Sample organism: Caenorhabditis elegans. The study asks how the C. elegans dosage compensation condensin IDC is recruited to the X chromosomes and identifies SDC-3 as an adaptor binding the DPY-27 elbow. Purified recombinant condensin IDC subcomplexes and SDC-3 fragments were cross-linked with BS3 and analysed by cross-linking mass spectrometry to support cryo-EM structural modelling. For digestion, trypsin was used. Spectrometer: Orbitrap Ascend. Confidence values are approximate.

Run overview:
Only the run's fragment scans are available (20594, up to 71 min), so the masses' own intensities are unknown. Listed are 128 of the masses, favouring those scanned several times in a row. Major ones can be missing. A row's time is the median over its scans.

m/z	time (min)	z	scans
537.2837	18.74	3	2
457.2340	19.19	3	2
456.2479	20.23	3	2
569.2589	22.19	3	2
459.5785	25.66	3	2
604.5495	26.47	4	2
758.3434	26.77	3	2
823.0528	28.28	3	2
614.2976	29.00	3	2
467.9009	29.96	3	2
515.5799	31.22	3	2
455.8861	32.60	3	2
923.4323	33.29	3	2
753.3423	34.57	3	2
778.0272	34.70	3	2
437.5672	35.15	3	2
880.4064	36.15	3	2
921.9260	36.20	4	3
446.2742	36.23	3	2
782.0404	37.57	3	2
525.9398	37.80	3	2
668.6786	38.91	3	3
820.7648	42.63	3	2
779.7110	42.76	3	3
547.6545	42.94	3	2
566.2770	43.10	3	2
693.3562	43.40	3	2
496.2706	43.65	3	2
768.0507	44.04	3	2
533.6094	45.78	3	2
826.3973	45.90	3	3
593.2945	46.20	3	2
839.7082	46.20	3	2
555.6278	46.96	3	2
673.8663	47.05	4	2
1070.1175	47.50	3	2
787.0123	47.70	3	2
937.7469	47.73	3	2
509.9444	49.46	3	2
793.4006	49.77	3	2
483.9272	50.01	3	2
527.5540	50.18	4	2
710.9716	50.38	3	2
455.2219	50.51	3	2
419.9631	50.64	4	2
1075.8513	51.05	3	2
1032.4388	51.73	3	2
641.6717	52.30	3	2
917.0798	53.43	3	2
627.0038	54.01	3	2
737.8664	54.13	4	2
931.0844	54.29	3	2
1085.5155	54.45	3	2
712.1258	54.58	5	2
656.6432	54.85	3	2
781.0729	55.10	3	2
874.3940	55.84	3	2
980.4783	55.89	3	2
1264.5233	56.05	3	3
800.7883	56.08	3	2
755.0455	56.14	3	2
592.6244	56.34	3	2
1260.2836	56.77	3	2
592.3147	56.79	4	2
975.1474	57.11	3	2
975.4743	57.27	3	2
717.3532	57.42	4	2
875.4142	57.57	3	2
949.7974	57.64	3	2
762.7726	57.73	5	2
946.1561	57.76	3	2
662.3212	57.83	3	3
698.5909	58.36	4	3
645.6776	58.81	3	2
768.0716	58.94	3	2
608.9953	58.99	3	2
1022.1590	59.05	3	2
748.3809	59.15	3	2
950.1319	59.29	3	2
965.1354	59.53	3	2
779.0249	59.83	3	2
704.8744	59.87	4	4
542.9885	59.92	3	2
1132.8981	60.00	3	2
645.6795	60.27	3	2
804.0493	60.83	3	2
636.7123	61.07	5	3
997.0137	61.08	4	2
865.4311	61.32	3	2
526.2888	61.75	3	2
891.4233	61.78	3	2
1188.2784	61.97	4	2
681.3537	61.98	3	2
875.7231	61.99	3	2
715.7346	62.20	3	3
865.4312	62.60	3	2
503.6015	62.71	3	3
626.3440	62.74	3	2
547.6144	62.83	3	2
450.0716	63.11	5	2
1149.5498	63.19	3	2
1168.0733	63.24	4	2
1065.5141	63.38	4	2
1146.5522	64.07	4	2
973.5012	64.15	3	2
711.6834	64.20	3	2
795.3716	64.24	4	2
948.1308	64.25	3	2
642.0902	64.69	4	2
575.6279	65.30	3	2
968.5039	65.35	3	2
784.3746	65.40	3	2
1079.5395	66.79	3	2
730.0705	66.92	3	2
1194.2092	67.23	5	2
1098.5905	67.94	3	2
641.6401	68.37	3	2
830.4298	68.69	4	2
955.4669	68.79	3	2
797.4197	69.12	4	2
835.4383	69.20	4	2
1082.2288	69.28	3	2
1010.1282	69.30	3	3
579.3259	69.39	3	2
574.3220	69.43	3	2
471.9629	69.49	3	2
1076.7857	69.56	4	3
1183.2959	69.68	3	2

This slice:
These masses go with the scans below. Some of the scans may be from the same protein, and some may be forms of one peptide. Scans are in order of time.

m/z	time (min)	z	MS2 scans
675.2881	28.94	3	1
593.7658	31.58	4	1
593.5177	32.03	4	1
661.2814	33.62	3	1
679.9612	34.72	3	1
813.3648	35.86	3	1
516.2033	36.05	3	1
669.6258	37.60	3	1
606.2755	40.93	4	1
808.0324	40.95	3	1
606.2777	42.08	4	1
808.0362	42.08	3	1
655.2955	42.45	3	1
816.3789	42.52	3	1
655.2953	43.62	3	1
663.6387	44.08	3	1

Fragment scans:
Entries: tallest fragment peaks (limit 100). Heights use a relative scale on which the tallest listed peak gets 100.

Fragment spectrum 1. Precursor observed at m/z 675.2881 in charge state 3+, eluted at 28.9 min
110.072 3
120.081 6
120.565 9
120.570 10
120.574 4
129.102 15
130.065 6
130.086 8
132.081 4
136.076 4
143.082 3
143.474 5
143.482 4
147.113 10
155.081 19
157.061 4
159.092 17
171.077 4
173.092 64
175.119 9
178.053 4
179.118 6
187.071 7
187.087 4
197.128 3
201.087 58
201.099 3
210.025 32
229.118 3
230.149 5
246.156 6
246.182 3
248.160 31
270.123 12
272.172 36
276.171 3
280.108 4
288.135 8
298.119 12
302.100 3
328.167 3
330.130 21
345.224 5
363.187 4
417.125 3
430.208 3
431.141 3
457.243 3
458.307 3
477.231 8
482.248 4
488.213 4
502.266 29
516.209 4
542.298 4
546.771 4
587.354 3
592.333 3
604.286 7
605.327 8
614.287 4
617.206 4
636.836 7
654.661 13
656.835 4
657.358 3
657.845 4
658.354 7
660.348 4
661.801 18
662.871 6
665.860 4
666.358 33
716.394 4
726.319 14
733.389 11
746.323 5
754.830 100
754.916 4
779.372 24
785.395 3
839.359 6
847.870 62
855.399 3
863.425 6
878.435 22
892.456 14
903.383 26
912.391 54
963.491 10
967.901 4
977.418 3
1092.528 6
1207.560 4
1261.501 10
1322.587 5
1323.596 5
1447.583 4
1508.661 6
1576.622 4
Labelled peaks: -
Peptide call: unknown

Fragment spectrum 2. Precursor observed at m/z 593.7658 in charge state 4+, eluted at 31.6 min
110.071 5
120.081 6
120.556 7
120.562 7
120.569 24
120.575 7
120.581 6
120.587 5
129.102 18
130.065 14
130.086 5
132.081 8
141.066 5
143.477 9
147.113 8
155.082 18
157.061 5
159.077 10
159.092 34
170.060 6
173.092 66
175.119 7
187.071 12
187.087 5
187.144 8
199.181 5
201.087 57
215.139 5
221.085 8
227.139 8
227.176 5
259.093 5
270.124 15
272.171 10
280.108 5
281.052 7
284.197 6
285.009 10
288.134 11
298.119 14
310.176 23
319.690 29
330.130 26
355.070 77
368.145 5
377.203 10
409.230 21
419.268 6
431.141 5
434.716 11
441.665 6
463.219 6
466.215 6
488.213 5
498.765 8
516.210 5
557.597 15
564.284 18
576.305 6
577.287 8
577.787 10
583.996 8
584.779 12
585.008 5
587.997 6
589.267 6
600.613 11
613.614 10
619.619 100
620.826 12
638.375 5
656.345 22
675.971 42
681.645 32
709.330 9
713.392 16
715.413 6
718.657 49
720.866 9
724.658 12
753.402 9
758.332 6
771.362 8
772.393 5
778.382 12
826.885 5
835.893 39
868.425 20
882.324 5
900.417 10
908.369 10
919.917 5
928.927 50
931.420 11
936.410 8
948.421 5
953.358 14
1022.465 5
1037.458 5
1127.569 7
Labelled peaks: 110.07 [imm. H] | 159.08 [internal GE-CO] | 159.09 [imm. W] | 173.09 [a2] | 175.12 [y1] | 187.07 [internal GE] | 201.09 [b2] | 259.09 [internal EE] | 272.17 [y2] | 319.69 [y5^2] | 330.13 [b3] | 377.20 [y6^2] | 409.23 [y3] | 431.14 [internal DDEA] | 434.72 [y7^2] | 488.21 [a4] | 498.77 [y8^2] | 516.21 [b4] | 557.60 [y14^3] | 564.28 [y9^2] | 589.27 [parent-H2O^4] | 600.61 [y15^3] | 619.62 [y16^3] | 620.83 [y10^2] | 638.38 [y5] | 656.35 [y11^2] | 681.65 [y17^3] | 720.87 [y12^2] | 724.66 [y18^3] | 753.40 [y6] | 778.38 [y13^2] | 826.89 [y14-H2O^2] | 835.89 [y14^2] | 868.43 [y7] | 900.42 [y15^2] | 919.92 [y16-H2O^2] | 928.93 [y16^2] | 1127.57 [y9]
Peptide call: AEEWGEDDEAIMKN(deam)DTKHPR (confidence 99%)
Source protein: Condensin complex subunit dpy-26 (dpy-26, G5EGE9)

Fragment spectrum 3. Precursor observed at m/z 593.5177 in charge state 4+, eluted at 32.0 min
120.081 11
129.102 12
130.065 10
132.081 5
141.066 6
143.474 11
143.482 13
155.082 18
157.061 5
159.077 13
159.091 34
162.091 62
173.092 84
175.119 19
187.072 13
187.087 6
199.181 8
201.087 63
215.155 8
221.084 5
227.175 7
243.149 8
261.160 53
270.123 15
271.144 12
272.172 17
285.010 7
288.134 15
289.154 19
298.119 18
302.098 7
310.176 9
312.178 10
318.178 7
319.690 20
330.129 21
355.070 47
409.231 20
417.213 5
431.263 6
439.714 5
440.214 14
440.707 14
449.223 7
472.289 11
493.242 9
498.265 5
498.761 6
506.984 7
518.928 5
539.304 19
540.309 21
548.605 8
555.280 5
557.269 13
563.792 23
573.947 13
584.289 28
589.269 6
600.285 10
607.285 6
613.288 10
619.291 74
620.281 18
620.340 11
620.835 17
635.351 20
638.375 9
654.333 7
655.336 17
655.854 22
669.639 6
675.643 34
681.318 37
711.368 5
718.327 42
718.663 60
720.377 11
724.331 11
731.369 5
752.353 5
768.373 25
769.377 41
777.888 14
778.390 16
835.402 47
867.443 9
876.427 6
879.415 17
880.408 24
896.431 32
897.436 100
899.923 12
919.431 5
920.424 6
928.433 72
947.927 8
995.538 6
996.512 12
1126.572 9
Compared with scan 2, the neutral mass is about 0.99 Da lighter. Recurring here: scan 2's b2, b3, y1, y2, y3, y5 and y5^2. Shifted by that mass, divided by the ion's charge: scan 2's y7 to 867.44, y9 to 1126.57, y9^2 to 563.79, y10^2 to 620.34, y11^2 to 655.85.
Labelled peaks: 159.08 [internal GE-CO] | 159.09 [imm. W] | 173.09 [a2] | 175.12 [y1] | 187.07 [internal GE] | 201.09 [b2] | 272.17 [y2] | 302.10 [internal GED] | 319.69 [y5^2] | 330.13 [b3] | 409.23 [y3] | 518.93 [y13^3] | 555.28 [y9-NH3^2] | 557.27 [y14^3] | 563.79 [y9^2] | 589.27 [parent-NH3^4] | 600.29 [y15^3] | 619.29 [y16^3] | 620.34 [y10^2] | 620.84 [y10^2 iso1] | 638.38 [y5] | 655.85 [y11^2] | 681.32 [y17^3] | 711.37 [y12-H2O^2] | 720.38 [y12^2] | 724.33 [y18^3] | 769.38 [y13-NH3^2] | 777.89 [y13^2] | 778.39 [y13^2 iso1] | 835.40 [y14^2] | 867.44 [y7] | 899.92 [y15^2] | 919.43 [y16-H2O^2] | 928.43 [y16^2] | 995.54 [y8] | 1126.57 [y9]
Peptide call: AEEWGEDDEAIMKNDTKHPR (confidence 90%)
Source protein: Condensin complex subunit dpy-26 (dpy-26, G5EGE9)

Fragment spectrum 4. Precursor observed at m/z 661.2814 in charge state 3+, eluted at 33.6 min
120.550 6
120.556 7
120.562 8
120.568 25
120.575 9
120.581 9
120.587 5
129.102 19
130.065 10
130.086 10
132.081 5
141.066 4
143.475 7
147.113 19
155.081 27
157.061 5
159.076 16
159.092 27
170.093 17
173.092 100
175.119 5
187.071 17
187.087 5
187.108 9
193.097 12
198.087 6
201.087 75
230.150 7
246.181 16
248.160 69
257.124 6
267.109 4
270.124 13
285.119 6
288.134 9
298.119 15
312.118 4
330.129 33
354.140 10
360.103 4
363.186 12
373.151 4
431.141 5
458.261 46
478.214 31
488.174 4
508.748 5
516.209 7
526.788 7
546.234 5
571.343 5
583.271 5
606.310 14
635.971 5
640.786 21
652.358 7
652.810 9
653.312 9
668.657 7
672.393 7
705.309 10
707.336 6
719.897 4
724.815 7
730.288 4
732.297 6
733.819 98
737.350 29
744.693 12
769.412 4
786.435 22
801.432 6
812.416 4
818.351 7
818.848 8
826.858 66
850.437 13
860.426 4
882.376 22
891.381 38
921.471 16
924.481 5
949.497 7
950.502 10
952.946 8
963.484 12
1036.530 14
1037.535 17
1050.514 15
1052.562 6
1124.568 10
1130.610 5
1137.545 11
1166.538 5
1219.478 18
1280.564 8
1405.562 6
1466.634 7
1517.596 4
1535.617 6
Relative to scan 2, the neutral mass is about 390.21 Da lighter. Shared peaks include that scan's b2, b3 and b4. Moved by the same mass, divided by the ion's charge: scan 2's y5 to 248.16 (y2 here), y6 to 363.19 (y3 here), y7 to 478.21 (y4 here), y9 to 737.35 (y6 here), y13^2 to 583.27 (y10^2 here).
Labelled peaks: 129.10 [y1-H2O] | 130.09 [y1-NH3] | 147.11 [y1] | 159.08 [internal GE-CO] | 159.09 [imm. W] | 173.09 [a2] | 187.07 [internal GE] | 201.09 [b2] | 230.15 [y2-H2O] | 248.16 [y2] | 312.12 [b3-H2O] | 330.13 [b3] | 360.10 [internal EDD] | 363.19 [y3] | 373.15 [internal EWG] | 431.14 [internal DDEA] | 478.21 [y4] | 488.17 [internal WGED] | 516.21 [b4] | 583.27 [y10^2] | 606.31 [y5] | 640.79 [y11^2] | 705.31 [y12^2] | 724.82 [y13-H2O^2] | 733.82 [y13^2] | 737.35 [y6] | 818.35 [y14-NH3^2] | 818.85 [y14-NH3^2 iso1] | 826.86 [y14^2] | 850.44 [y7] | 882.38 [y15-H2O^2] | 891.38 [y15^2] | 921.47 [y8] | 1050.51 [y9] | 1280.56 [y11] | 1466.63 [y13]
Peptide call: AEEWGEDDEAIMKN(deam)DTK (confidence 99%)
Source protein: Condensin complex subunit dpy-26 (dpy-26, G5EGE9)

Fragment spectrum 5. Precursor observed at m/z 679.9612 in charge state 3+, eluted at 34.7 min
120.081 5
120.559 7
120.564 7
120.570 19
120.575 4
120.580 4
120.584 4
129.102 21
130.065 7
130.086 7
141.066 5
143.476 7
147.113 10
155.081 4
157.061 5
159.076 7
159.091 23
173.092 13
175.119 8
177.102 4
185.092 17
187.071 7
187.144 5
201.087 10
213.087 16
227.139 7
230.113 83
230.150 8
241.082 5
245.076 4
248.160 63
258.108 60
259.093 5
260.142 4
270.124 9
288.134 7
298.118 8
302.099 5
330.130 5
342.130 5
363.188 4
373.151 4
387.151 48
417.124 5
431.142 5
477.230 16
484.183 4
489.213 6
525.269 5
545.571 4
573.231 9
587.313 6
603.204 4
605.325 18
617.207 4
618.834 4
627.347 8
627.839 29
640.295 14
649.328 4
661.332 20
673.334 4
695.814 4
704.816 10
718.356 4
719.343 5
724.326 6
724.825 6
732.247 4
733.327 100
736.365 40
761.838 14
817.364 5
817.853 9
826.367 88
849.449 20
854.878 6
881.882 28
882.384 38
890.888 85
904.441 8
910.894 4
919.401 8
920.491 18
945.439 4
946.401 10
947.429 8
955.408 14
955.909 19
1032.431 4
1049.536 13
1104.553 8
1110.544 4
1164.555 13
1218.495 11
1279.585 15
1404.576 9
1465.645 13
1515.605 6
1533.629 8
Relative to scan 4, this peptide measures about 56.04 Da heavier. Shared peaks include that scan's y1, y2 and y3. Shifted by that mass, divided by the ion's charge: that scan's y12^2 to 733.33 (y13^2 here).
Labelled peaks: 129.10 [y1-H2O] | 130.09 [y1-NH3] | 147.11 [y1] | 159.08 [internal GE-CO] | 159.09 [imm. W] | 173.09 [y3-H2O^2] | 187.07 [internal GE] | 201.09 [internal EA] | 230.11 [a2] | 230.15 [y2-H2O] | 241.08 [internal EE-H2O] | 245.08 [internal ED] | 248.16 [y2] | 258.11 [b2] | 259.09 [internal EE] | 260.14 [internal MK] | 302.10 [internal GED] | 363.19 [y3] | 373.15 [internal EWG] | 387.15 [b3] | 417.12 [internal GEDD] | 431.14 [internal DDEA] | 477.23 [y4] | 489.21 [internal MKND] | 525.27 [y9^2] | 573.23 [b4] | 587.31 [y5-H2O] | 605.33 [y5] | 640.30 [y11^2] | 695.81 [y12-H2O^2] | 704.82 [y12^2] | 718.36 [y6-H2O] | 719.34 [y6-NH3] | 724.33 [y13-H2O^2] | 724.83 [y13-H2O^2 iso1] | 733.33 [y13^2] | 736.37 [y6] | 817.36 [y14-H2O^2] | 817.85 [y14-NH3^2] | 826.37 [y14^2] | 849.45 [y7] | 881.88 [y15-H2O^2] | 882.38 [y15-H2O^2 iso1] | 890.89 [y15^2] | 920.49 [y8] | 955.41 [y16^2] | 955.91 [y16^2 iso1] | 1049.54 [y9] | 1164.56 [y10] | 1279.59 [y11] | 1465.65 [y13]
Peptide call: (cam)-AEEWGEDDEAIMKNDTK (confidence 70%); else AE(cam)EWGEDDEAIMKNDTK (confidence 10%); else another sequence or form (confidence 20%)
The site of the modification is ambiguous.
Source protein: Condensin complex subunit dpy-26 (dpy-26, G5EGE9), if the peptide is right

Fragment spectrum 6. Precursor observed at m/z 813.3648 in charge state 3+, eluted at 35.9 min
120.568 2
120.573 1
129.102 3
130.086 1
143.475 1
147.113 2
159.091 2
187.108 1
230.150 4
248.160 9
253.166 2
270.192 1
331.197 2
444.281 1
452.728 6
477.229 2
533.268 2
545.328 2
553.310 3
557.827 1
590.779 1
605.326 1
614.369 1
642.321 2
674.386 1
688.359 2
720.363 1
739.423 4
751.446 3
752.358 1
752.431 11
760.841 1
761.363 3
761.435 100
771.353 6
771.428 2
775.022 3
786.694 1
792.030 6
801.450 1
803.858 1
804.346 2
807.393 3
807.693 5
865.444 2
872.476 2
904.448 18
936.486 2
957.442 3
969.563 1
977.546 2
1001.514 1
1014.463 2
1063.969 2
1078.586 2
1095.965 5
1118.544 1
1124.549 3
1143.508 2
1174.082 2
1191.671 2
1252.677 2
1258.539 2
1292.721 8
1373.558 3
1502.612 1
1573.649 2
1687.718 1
Labelled peaks: 129.10 [y1-H2O] | 130.09 [y1-NH3] | 147.11 [y1] | 159.09 [imm. W] | 230.15 [y2-H2O] | 248.16 [y2] | 477.23 [y4] | 533.27 [y9^2] | 590.78 [y10^2] | 605.33 [y5] | 642.32 [b6] | 688.36 [y6-CH4SO] | 752.36 [y6] | 775.02 [y20^3] | 792.03 [parent-CH4SO^3] | 801.45 [y7-CH4SO] | 807.69 [parent-NH3^3] | 865.44 [y7] | 936.49 [y8] | 957.44 [b8] | 1014.46 [b9] | 1095.97 [b19^2] | 1143.51 [b10] | 1258.54 [b11] | 1373.56 [b12] | 1502.61 [b13] | 1573.65 [b14]
Peptide call: N(deam)GIRAEEWGEDDEAIM(ox)KNDTK (confidence 95%)
Source protein: Condensin complex subunit dpy-26 (dpy-26, G5EGE9)

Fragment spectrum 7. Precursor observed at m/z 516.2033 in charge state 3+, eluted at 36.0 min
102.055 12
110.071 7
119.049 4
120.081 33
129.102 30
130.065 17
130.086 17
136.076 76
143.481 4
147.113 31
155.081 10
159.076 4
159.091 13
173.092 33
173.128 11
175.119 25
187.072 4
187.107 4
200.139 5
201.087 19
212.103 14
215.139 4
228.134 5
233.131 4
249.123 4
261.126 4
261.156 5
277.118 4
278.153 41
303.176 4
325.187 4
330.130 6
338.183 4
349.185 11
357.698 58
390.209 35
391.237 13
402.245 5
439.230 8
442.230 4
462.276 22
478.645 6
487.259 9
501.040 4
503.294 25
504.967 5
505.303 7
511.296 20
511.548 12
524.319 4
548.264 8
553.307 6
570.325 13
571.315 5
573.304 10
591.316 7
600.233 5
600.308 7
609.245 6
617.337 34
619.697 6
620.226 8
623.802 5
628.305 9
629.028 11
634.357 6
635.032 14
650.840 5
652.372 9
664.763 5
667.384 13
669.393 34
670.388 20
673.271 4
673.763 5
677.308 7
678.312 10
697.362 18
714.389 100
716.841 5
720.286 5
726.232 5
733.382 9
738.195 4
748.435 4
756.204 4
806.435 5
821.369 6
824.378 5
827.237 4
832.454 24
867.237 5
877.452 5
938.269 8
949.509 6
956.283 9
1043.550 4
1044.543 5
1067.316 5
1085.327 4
Compared with scan 4, the neutral mass is about 435.23 Da lighter. The peaks in common include that scan's b2, b3 and y1. Moved by the same mass, divided by the ion's charge: scan 4's y14^2 to 609.25 (y10^2 here), y15^2 to 673.76 (y11^2 here).
Labelled peaks: 102.06 [imm. E] | 129.10 [y1-H2O] | 130.09 [y1-NH3] | 147.11 [y1] | 159.09 [imm. W] | 173.09 [a2] | 201.09 [b2] | 261.13 [y2-NH3] | 278.15 [y2] | 330.13 [b3] | 391.24 [y3] | 462.28 [y4] | 573.30 [y5-H2O] | 591.32 [y5] | 600.23 [y10-H2O^2] | 609.25 [y10^2] | 673.76 [y11^2] | 726.23 [b6] | 821.37 [y7] | 938.27 [b8-H2O] | 956.28 [b8] | 1067.32 [b9-H2O] | 1085.33 [b9]
Peptide call: AEEWGEDDEAIMK with an aluminium ion in place of three protons (+23.958 Da) (unlocalised) (confidence 90%)
Source protein: Condensin complex subunit dpy-26 (dpy-26, G5EGE9)

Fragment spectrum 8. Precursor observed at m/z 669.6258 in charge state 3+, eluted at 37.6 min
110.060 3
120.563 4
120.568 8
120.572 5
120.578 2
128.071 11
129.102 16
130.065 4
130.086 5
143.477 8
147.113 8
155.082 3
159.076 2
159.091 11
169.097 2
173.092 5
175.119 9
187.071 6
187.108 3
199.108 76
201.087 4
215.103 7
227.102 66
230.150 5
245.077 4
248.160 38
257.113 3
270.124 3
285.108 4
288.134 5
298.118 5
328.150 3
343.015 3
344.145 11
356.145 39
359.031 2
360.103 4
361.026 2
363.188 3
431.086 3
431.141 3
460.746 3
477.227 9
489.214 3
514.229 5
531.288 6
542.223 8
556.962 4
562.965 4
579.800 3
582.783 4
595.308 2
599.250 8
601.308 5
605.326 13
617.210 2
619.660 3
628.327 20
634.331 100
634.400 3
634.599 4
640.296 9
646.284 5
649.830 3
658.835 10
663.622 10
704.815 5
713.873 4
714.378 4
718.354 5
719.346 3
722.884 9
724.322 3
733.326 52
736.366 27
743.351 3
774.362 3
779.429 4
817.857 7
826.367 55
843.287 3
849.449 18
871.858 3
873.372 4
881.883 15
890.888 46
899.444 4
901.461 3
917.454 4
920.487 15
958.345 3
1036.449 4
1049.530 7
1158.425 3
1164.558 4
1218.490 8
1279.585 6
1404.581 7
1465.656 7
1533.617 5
Compared with scan 4, the neutral mass is about 25.03 Da heavier. Recurring here: that scan's y1, y2 and y3.
Labelled peaks: 129.10 [y1-H2O] | 130.09 [y1-NH3] | 147.11 [y1] | 159.08 [internal GE-CO] | 159.09 [imm. W] | 173.09 [y3-H2O^2] | 187.07 [internal GE] | 199.11 [a2] | 201.09 [internal EA] | 227.10 [b2] | 230.15 [y2-H2O] | 245.08 [internal ED] | 248.16 [y2] | 328.15 [a3] | 356.15 [b3] | 360.10 [internal EDD] | 363.19 [y3] | 431.14 [internal DDEA] | 460.75 [y8^2] | 477.23 [y4] | 489.21 [internal MKND] | 514.23 [a4] | 542.22 [b4] | 582.78 [y10^2] | 599.25 [b5] | 605.33 [y5] | 640.30 [y11^2] | 663.62 [parent-H2O^3] | 704.82 [y12^2] | 718.35 [y6-H2O] | 719.35 [y6-NH3] | 724.32 [y13-H2O^2] | 733.33 [y13^2] | 736.37 [y6] | 817.86 [y14-NH3^2] | 826.37 [y14^2] | 849.45 [y7] | 881.88 [y15-H2O^2] | 890.89 [y15^2] | 920.49 [y8] | 958.35 [b8] | 1049.53 [y9] | 1158.43 [b10] | 1164.56 [y10] | 1279.59 [y11] | 1465.66 [y13]
Peptide call: (+26)-AEEWGEDDEAIMKNDTK (confidence 85%); else another sequence or form (confidence 15%)
Source protein: Condensin complex subunit dpy-26 (dpy-26, G5EGE9)

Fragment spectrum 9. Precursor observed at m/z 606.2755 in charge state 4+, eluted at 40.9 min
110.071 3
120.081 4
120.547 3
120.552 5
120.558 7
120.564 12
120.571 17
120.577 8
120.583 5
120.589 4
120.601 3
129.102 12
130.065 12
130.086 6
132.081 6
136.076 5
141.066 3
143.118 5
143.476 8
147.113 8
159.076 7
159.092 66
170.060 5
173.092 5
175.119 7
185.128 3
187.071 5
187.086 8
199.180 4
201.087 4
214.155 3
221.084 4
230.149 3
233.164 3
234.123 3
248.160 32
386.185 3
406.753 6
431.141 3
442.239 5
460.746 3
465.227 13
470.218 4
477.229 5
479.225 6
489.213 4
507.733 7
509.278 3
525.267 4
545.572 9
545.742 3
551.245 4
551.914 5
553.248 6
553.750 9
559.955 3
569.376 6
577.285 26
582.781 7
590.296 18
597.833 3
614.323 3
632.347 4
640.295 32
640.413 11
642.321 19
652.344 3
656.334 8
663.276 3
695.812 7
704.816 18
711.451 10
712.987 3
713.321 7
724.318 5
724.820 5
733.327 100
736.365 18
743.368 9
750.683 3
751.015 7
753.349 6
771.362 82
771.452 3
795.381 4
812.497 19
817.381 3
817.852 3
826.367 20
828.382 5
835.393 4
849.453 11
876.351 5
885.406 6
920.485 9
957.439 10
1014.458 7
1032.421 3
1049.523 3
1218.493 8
Against scan 6, this peptide measures about 16.00 Da lighter. Shared peaks include that scan's b6, b8, b9, y1, y2 and y4. Shifted by that mass, divided by the ion's charge: that scan's y6 to 736.37, y7 to 849.45, y8 to 920.49, y9^2 to 525.27, y10^2 to 582.78.
Labelled peaks: 129.10 [y1-H2O] | 130.09 [y1-NH3] | 147.11 [y1] | 159.08 [internal GE-CO] | 159.09 [imm. W] | 173.09 [y3-H2O^2] | 185.13 [internal AI] | 187.07 [internal GE] | 201.09 [internal AE] | 230.15 [y2-H2O] | 248.16 [y2] | 386.19 [b7^2] | 431.14 [internal DDEA] | 442.24 [b4] | 460.75 [y8^2] | 470.22 [y12^3] | 477.23 [y4] | 479.23 [b8^2] | 489.21 [internal MKND] | 507.73 [b9^2] | 525.27 [y9^2] | 551.25 [y14^3] | 582.78 [y10^2] | 614.32 [a6] | 640.30 [y11^2] | 642.32 [b6] | 695.81 [y12-H2O^2] | 704.82 [y12^2] | 712.99 [y18^3] | 713.32 [y18^3 iso1] | 724.32 [y13-H2O^2] | 724.82 [y13-NH3^2] | 733.33 [y13^2] | 736.37 [y6] | 743.37 [a7] | 750.68 [y19^3] | 751.02 [y19^3 iso1] | 753.35 [b7-H2O] | 771.36 [b7] | 817.85 [y14-NH3^2] | 826.37 [y14^2] | 849.45 [y7] | 920.49 [y8] | 957.44 [b8] | 1014.46 [b9] | 1049.52 [y9]
Peptide call: N(deam)GIRAEEWGEDDEAIMKNDTK (confidence 95%)
Source protein: Condensin complex subunit dpy-26 (dpy-26, G5EGE9)

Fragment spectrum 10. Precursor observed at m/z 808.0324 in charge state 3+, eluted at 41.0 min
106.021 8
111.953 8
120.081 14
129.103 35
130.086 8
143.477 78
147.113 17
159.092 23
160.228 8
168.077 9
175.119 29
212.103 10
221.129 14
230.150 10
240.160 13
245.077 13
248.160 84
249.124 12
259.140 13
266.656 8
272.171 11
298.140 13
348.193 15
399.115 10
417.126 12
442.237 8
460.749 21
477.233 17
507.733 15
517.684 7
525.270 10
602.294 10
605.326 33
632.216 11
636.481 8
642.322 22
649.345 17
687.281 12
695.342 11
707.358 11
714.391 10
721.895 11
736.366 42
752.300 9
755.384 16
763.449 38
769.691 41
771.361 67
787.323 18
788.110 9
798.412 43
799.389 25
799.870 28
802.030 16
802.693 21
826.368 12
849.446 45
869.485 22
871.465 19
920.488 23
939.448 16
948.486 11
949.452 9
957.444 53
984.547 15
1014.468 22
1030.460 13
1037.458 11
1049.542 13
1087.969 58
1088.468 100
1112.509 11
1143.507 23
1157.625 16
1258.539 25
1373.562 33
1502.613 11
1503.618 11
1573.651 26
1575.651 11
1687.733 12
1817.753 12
The same neutral mass as scan 9, at another charge and at about the same time. The peaks in common include scan 9's y4, y6, y7, y8, y8^2, y9, y9^2 and y14^2.
Labelled peaks: 129.10 [y1-H2O] | 130.09 [y1-NH3] | 147.11 [y1] | 159.09 [imm. W] | 230.15 [y2-H2O] | 245.08 [internal ED] | 248.16 [y2] | 417.13 [internal GEDD] | 442.24 [b4] | 460.75 [y8^2] | 477.23 [y4] | 507.73 [b9^2] | 525.27 [y9^2] | 605.33 [y5] | 642.32 [b6] | 687.28 [b12^2] | 736.37 [y6] | 769.69 [y20^3] | 771.36 [b7] | 787.32 [b14^2] | 802.03 [parent-H2O^3] | 826.37 [y14^2] | 849.45 [y7] | 920.49 [y8] | 939.45 [b8-H2O] | 957.44 [b8] | 1014.47 [b9] | 1030.46 [b18^2] | 1049.54 [y9] | 1087.97 [b19^2] | 1088.47 [b19^2 iso1] | 1143.51 [b10] | 1258.54 [b11] | 1373.56 [b12] | 1502.61 [b13] | 1503.62 [b13 iso1] | 1573.65 [b14] | 1817.75 [b16]
Peptide call: N(deam)GIRAEEWGEDDEAIMKNDTK (confidence 98%)
Source protein: Condensin complex subunit dpy-26 (dpy-26, G5EGE9)

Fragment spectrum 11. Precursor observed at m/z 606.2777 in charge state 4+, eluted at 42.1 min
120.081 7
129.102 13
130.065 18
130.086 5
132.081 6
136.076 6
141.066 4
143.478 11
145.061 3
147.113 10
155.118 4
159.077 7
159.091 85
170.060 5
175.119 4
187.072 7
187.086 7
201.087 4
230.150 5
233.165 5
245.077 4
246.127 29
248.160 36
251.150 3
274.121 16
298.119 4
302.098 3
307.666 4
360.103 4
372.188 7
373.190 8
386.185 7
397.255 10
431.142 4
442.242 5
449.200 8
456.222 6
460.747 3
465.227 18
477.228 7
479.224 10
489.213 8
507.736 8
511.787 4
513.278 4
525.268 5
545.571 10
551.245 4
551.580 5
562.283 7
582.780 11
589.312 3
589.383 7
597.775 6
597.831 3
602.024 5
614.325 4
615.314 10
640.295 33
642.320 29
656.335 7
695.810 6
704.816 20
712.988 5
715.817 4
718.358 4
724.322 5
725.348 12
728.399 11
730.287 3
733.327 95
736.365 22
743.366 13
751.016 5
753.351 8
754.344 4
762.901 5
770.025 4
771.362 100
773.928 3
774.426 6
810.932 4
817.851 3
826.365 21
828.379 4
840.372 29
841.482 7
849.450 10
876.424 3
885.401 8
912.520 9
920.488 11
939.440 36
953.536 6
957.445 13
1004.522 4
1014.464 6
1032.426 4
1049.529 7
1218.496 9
The same neutral mass as scan 10, at another charge. Recurring here: scan 10's y4, y6, y7, y8, y8^2, y9, y9^2 and y14^2.
Labelled peaks: 129.10 [y1-H2O] | 130.09 [y1-NH3] | 145.06 [a2] | 147.11 [y1] | 159.08 [internal GE-CO] | 159.09 [imm. W] | 187.07 [internal GE] | 201.09 [internal AE] | 230.15 [y2-H2O] | 245.08 [internal ED] | 246.13 [y6^3] | 248.16 [y2] | 302.10 [internal GED] | 360.10 [internal EDD] | 386.19 [b7^2] | 431.14 [internal DDEA] | 442.24 [b4] | 460.75 [y8^2] | 477.23 [y4] | 479.22 [b8^2] | 489.21 [internal MKND] | 507.74 [b9^2] | 513.28 [b5] | 525.27 [y9^2] | 551.25 [y14^3] | 551.58 [y14^3 iso1] | 582.78 [y10^2] | 602.02 [parent-NH3^4] | 614.33 [a6] | 640.30 [y11^2] | 642.32 [b6] | 695.81 [y12-H2O^2] | 704.82 [y12^2] | 712.99 [y18^3] | 718.36 [y6-H2O] | 724.32 [y13-H2O^2] | 733.33 [y13^2] | 736.37 [y6] | 743.37 [a7] | 753.35 [b7-H2O] | 754.34 [b7-NH3] | 771.36 [b7] | 817.85 [y14-NH3^2] | 826.37 [y14^2] | 849.45 [y7] | 920.49 [y8] | 939.44 [b8-H2O] | 957.45 [b8] | 1014.46 [b9] | 1049.53 [y9]
Peptide call: N(deam)GIRAEEWGEDDEAIMKNDTK (confidence 95%)
Source protein: Condensin complex subunit dpy-26 (dpy-26, G5EGE9)

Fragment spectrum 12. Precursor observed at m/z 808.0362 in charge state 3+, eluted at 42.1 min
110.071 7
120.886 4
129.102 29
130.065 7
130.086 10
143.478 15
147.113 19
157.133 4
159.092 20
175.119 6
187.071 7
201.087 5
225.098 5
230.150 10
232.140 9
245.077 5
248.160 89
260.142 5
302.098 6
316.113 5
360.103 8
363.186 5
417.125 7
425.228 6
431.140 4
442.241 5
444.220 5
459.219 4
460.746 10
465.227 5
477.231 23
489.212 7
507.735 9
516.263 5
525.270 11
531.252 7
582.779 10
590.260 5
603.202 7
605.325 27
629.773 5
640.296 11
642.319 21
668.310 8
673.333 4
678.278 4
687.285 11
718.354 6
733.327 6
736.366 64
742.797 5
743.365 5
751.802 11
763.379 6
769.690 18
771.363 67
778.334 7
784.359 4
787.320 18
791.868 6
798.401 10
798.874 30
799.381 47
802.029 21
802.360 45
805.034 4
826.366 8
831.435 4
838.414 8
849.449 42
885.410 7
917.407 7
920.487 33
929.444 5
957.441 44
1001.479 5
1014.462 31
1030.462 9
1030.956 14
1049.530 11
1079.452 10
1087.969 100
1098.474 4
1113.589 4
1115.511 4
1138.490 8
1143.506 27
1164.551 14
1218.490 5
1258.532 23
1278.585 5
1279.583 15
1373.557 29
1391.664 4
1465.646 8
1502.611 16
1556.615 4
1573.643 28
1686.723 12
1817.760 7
The same neutral mass as scan 11, in a different charge state and at about the same time. The peaks in common include scan 11's y8, y8^2, y9, y9^2, y10^2, y11^2, y13^2 and y14^2.
Labelled peaks: 129.10 [y1-H2O] | 130.09 [y1-NH3] | 147.11 [y1] | 159.09 [imm. W] | 187.07 [internal GE] | 201.09 [internal AE] | 230.15 [y2-H2O] | 245.08 [internal ED] | 248.16 [y2] | 260.14 [internal MK] | 302.10 [internal GED] | 316.11 [internal DEA] | 360.10 [internal EDD] | 363.19 [y3] | 417.13 [internal GEDD] | 425.23 [y7^2] | 431.14 [internal DDEA] | 442.24 [b4] | 459.22 [y4-H2O] | 460.75 [y8^2] | 477.23 [y4] | 489.21 [internal MKND] | 507.74 [b9^2] | 516.26 [y9-H2O^2] | 525.27 [y9^2] | 582.78 [y10^2] | 605.33 [y5] | 629.77 [b11^2] | 640.30 [y11^2] | 642.32 [b6] | 678.28 [b12-H2O^2] | 687.29 [b12^2] | 718.35 [y6-H2O] | 733.33 [y13^2] | 736.37 [y6] | 742.80 [b13-H2O^2] | 743.37 [a7] | 751.80 [b13^2] | 769.69 [y20^3] | 771.36 [b7] | 787.32 [b14^2] | 802.03 [parent-H2O^3] | 802.36 [parent-NH3^3] | 826.37 [y14^2] | 831.44 [y7-H2O] | 849.45 [y7] | 920.49 [y8] | 929.44 [a8] | 957.44 [b8] | 1014.46 [b9] | 1030.46 [b18^2] | 1030.96 [b18^2 iso1] | 1049.53 [y9] | 1079.45 [b19-NH3^2] | 1087.97 [b19^2] | 1115.51 [a10] | 1138.49 [b20^2] | 1143.51 [b10] | 1164.55 [y10] | 1258.53 [b11] | 1279.58 [y11] | 1373.56 [b12] | 1465.65 [y13] | 1502.61 [b13] | 1556.62 [b14-NH3] | 1573.64 [b14] | 1686.72 [b15] | 1817.76 [b16]
Peptide call: N(deam)GIRAEEWGEDDEAIMKNDTK (confidence 98%)
Source protein: Condensin complex subunit dpy-26 (dpy-26, G5EGE9)

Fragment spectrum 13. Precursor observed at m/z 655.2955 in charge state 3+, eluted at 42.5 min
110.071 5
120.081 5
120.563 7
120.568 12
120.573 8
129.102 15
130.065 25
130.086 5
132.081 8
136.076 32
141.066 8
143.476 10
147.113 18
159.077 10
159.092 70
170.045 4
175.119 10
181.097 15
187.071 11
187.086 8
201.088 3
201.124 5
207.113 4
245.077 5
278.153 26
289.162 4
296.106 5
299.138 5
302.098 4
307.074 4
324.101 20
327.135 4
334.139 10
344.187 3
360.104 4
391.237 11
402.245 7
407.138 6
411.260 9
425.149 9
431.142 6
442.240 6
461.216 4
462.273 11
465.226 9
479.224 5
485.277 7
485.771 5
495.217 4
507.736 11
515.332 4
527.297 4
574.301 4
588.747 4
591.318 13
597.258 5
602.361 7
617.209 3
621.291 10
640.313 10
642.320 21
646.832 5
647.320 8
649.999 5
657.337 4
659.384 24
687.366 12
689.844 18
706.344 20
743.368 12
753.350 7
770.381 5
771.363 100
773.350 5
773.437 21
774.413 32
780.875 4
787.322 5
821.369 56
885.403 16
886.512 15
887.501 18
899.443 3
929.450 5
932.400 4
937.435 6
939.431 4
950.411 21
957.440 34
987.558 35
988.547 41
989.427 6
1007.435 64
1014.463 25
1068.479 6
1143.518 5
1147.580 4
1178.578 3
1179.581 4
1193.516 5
Relative to scan 9, the neutral mass is about 458.21 Da lighter. Shared peaks include scan 9's b4, b6, b7, b8, b8^2, b9, b9^2 and y1. Shifted by that mass, divided by the ion's charge: that scan's y6 to 278.15 (y2 here), y7 to 391.24 (y3 here), y8 to 462.27 (y4 here), y9 to 591.32 (y5 here), y14^2 to 597.26 (y10^2 here).
Labelled peaks: 129.10 [y1-H2O] | 130.09 [y1-NH3] | 147.11 [y1] | 159.08 [internal GE-CO] | 159.09 [imm. W] | 187.07 [internal GE] | 201.09 [internal AE] | 245.08 [internal ED] | 278.15 [y2] | 302.10 [internal GED] | 360.10 [internal EDD] | 391.24 [y3] | 431.14 [internal DDEA] | 442.24 [b4] | 462.27 [y4] | 479.22 [b8^2] | 495.22 [y9-H2O^2] | 507.74 [b9^2] | 588.75 [y10-NH3^2] | 591.32 [y5] | 597.26 [y10^2] | 642.32 [b6] | 706.34 [y6] | 743.37 [a7] | 753.35 [b7-H2O] | 771.36 [b7] | 787.32 [b14^2] | 821.37 [y7] | 929.45 [a8] | 932.40 [y8-H2O] | 939.43 [b8-H2O] | 950.41 [y8] | 957.44 [b8] | 989.43 [y9-H2O] | 1007.44 [y9] | 1014.46 [b9] | 1193.52 [y10]
Peptide call: N(deam)GIRAEEWGEDDEAIMK (confidence 98%)
Source protein: Condensin complex subunit dpy-26 (dpy-26, G5EGE9)

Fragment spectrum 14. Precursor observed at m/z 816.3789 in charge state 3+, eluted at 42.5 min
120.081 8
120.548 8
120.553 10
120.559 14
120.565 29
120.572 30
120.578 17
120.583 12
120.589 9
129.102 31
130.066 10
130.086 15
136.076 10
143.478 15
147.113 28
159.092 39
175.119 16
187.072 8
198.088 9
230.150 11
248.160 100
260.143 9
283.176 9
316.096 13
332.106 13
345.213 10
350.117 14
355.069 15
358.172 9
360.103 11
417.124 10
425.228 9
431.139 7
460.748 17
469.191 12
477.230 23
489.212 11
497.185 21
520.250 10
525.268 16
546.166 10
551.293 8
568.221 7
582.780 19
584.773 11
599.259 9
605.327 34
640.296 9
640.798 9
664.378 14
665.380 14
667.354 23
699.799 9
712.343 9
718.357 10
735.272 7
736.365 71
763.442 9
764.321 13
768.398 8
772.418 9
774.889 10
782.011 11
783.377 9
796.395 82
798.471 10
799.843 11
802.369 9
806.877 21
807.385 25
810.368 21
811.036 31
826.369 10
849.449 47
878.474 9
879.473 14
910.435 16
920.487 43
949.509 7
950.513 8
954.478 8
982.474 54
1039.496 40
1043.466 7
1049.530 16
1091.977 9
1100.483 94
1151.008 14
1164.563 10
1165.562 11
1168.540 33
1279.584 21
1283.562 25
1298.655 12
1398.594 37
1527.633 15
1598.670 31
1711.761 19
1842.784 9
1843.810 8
Labelled peaks: 129.10 [y1-H2O] | 130.09 [y1-NH3] | 147.11 [y1] | 159.09 [imm. W] | 187.07 [internal GE] | 198.09 [b2] | 230.15 [y2-H2O] | 248.16 [y2] | 260.14 [internal MK] | 283.18 [a3] | 358.17 [internal KND] | 360.10 [internal EDD] | 417.12 [internal GEDD] | 425.23 [y7^2] | 431.14 [internal DDEA] | 460.75 [y8^2] | 477.23 [y4] | 489.21 [internal MKND] | 520.25 [b9^2] | 525.27 [y9^2] | 582.78 [y10^2] | 584.77 [b10^2] | 605.33 [y5] | 640.30 [y11^2] | 640.80 [y11^2 iso1] | 667.35 [b6] | 699.80 [b12^2] | 718.36 [y6-H2O] | 736.37 [y6] | 764.32 [b13^2] | 768.40 [a7] | 796.40 [b7] | 799.84 [b14^2] | 810.37 [parent-H2O^3] | 826.37 [y14^2] | 849.45 [y7] | 920.49 [y8] | 954.48 [a8] | 982.47 [b8] | 1039.50 [b9] | 1049.53 [y9] | 1091.98 [b19-NH3^2] | 1100.48 [b19^2] | 1151.01 [b20^2] | 1164.56 [y10] | 1165.56 [y10 iso1] | 1168.54 [b10] | 1279.58 [y11] | 1283.56 [b11] | 1398.59 [b12] | 1527.63 [b13] | 1598.67 [b14] | 1711.76 [b15] | 1842.78 [b16]
Peptide call: (+26)-NGIRAEEWGEDDEAIMKNDTK (confidence 40%); else another sequence or form (confidence 60%)
Source protein: Condensin complex subunit dpy-26 (dpy-26, G5EGE9), if the peptide is right

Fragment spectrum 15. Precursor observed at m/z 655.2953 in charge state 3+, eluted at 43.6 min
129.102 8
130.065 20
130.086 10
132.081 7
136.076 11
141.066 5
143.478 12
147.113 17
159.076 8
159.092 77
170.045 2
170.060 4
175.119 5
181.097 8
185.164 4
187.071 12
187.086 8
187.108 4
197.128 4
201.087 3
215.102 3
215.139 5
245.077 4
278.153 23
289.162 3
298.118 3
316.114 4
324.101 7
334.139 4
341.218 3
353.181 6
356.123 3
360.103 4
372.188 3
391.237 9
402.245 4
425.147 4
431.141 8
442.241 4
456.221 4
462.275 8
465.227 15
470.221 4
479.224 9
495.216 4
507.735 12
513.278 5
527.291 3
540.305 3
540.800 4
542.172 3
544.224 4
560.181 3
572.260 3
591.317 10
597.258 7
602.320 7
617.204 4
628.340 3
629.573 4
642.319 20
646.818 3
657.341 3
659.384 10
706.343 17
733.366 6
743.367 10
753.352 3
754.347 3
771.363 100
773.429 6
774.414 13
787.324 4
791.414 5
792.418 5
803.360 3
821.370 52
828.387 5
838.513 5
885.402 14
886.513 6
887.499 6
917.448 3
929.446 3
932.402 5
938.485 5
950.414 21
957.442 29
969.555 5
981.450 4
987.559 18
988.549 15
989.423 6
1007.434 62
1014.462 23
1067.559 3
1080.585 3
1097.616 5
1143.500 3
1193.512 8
Same precursor as scan 13. Recurring here: that scan's y4, y5, y6, y7, y8, y9, y10 and y10^2.
Labelled peaks: 129.10 [y1-H2O] | 130.09 [y1-NH3] | 147.11 [y1] | 159.08 [internal GE-CO] | 159.09 [imm. W] | 187.07 [internal GE] | 201.09 [internal AE] | 245.08 [internal ED] | 278.15 [y2] | 316.11 [internal DEA] | 360.10 [internal EDD] | 391.24 [y3] | 431.14 [internal DDEA] | 442.24 [b4] | 462.28 [y4] | 470.22 [b8-H2O^2] | 479.22 [b8^2] | 495.22 [y9-H2O^2] | 507.74 [b9^2] | 513.28 [b5] | 572.26 [b10^2] | 591.32 [y5] | 597.26 [y10^2] | 642.32 [b6] | 706.34 [y6] | 743.37 [a7] | 753.35 [b7-H2O] | 771.36 [b7] | 787.32 [b14^2] | 803.36 [y7-H2O] | 821.37 [y7] | 929.45 [a8] | 932.40 [y8-H2O] | 950.41 [y8] | 957.44 [b8] | 989.42 [y9-H2O] | 1007.43 [y9] | 1014.46 [b9] | 1143.50 [b10] | 1193.51 [y10]
Peptide call: N(deam)GIRAEEWGEDDEAIMK (confidence 95%)
Source protein: Condensin complex subunit dpy-26 (dpy-26, G5EGE9)

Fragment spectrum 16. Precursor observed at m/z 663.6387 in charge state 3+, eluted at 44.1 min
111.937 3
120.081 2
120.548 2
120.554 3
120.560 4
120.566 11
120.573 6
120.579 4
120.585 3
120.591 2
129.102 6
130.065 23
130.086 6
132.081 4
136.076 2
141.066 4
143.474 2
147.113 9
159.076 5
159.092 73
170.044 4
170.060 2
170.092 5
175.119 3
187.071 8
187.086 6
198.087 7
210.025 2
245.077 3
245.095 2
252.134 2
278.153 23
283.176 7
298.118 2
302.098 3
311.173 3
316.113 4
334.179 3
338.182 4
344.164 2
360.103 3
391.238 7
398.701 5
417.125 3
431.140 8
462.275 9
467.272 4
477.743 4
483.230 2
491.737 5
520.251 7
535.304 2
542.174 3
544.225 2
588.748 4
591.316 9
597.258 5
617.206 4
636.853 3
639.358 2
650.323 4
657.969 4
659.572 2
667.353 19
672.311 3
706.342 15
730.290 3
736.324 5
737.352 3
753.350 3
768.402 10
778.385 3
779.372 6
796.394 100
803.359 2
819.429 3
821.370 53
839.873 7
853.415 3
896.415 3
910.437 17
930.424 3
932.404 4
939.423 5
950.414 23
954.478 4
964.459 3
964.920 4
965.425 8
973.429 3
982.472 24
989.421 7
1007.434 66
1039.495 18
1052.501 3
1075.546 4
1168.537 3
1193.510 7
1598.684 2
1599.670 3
Against scan 13, the neutral mass is about 25.03 Da heavier. The peaks in common include scan 13's y4, y5, y6, y7, y8, y9, y10 and y10^2. Shifted by that mass, divided by the ion's charge: scan 13's b4 to 467.27, b6 to 667.35, b7 to 796.39, b8 to 982.47, b8^2 to 491.74.
Labelled peaks: 129.10 [y1-H2O] | 130.09 [y1-NH3] | 141.07 [b1] | 147.11 [y1] | 159.08 [internal GE-CO] | 159.09 [imm. W] | 170.09 [a2] | 187.07 [internal GE] | 198.09 [b2] | 245.08 [internal ED] | 278.15 [y2] | 283.18 [a3] | 302.10 [internal GED] | 311.17 [b3] | 316.11 [internal DEA] | 334.18 [b6^2] | 360.10 [internal EDD] | 391.24 [y3] | 398.70 [b7^2] | 417.13 [internal GEDD] | 431.14 [internal DDEA] | 462.28 [y4] | 467.27 [b4] | 483.23 [b8-NH3^2] | 491.74 [b8^2] | 520.25 [b9^2] | 588.75 [y10-NH3^2] | 591.32 [y5] | 597.26 [y10^2] | 639.36 [a6] | 650.32 [b6-NH3] | 657.97 [parent-NH3^3] | 667.35 [b6] | 706.34 [y6] | 768.40 [a7] | 778.39 [b7-H2O] | 779.37 [b7-NH3] | 796.39 [b7] | 803.36 [y7-H2O] | 821.37 [y7] | 839.87 [y14^2] | 896.42 [y15^2] | 932.40 [y8-H2O] | 950.41 [y8] | 954.48 [a8] | 964.46 [b8-H2O] | 982.47 [b8] | 989.42 [y9-H2O] | 1007.43 [y9] | 1039.50 [b9] | 1168.54 [b10] | 1193.51 [y10] | 1598.68 [b14]
Peptide call: (+26)-NGIRAEEWGEDDEAIMK (confidence 85%); else another sequence or form (confidence 15%)
Source protein: Condensin complex subunit dpy-26 (dpy-26, G5EGE9)

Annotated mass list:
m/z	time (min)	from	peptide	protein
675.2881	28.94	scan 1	unlabelled	-
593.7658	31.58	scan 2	AEEWGEDDEAIMKN(deam)DTKHPR	dpy-26
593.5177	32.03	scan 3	AEEWGEDDEAIMKNDTKHPR	dpy-26
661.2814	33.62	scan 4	AEEWGEDDEAIMKN(deam)DTK	dpy-26
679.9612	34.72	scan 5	(cam)-AEEWGEDDEAIMKNDTK (uncertain)	dpy-26, if the peptide is right
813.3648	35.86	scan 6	N(deam)GIRAEEWGEDDEAIM(ox)KNDTK	dpy-26
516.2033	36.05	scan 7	AEEWGEDDEAIMK with an aluminium ion in place of three protons (+23.958 Da) (unlocalised)	dpy-26
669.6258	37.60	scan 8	(+26)-AEEWGEDDEAIMKNDTK	dpy-26
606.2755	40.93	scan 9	N(deam)GIRAEEWGEDDEAIMKNDTK	dpy-26
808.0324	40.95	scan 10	N(deam)GIRAEEWGEDDEAIMKNDTK	dpy-26
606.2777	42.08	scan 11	N(deam)GIRAEEWGEDDEAIMKNDTK	dpy-26
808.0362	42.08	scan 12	N(deam)GIRAEEWGEDDEAIMKNDTK	dpy-26
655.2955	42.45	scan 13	N(deam)GIRAEEWGEDDEAIMK	dpy-26
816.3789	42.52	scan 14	(+26)-NGIRAEEWGEDDEAIMKNDTK (only a guess)	dpy-26, if the peptide is right
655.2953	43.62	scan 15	N(deam)GIRAEEWGEDDEAIMK	dpy-26
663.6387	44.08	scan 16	(+26)-NGIRAEEWGEDDEAIMK	dpy-26

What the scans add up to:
- Scans 2, 3, 4, 6, 7, 8, 9, 10, 11, 12, 13, 15 and 16: 5 peptides of Condensin complex subunit dpy-26 (dpy-26, G5EGE9). These scans cover residues 501-524 of its 1263 residues. Scans 5 and 14 may belong here too.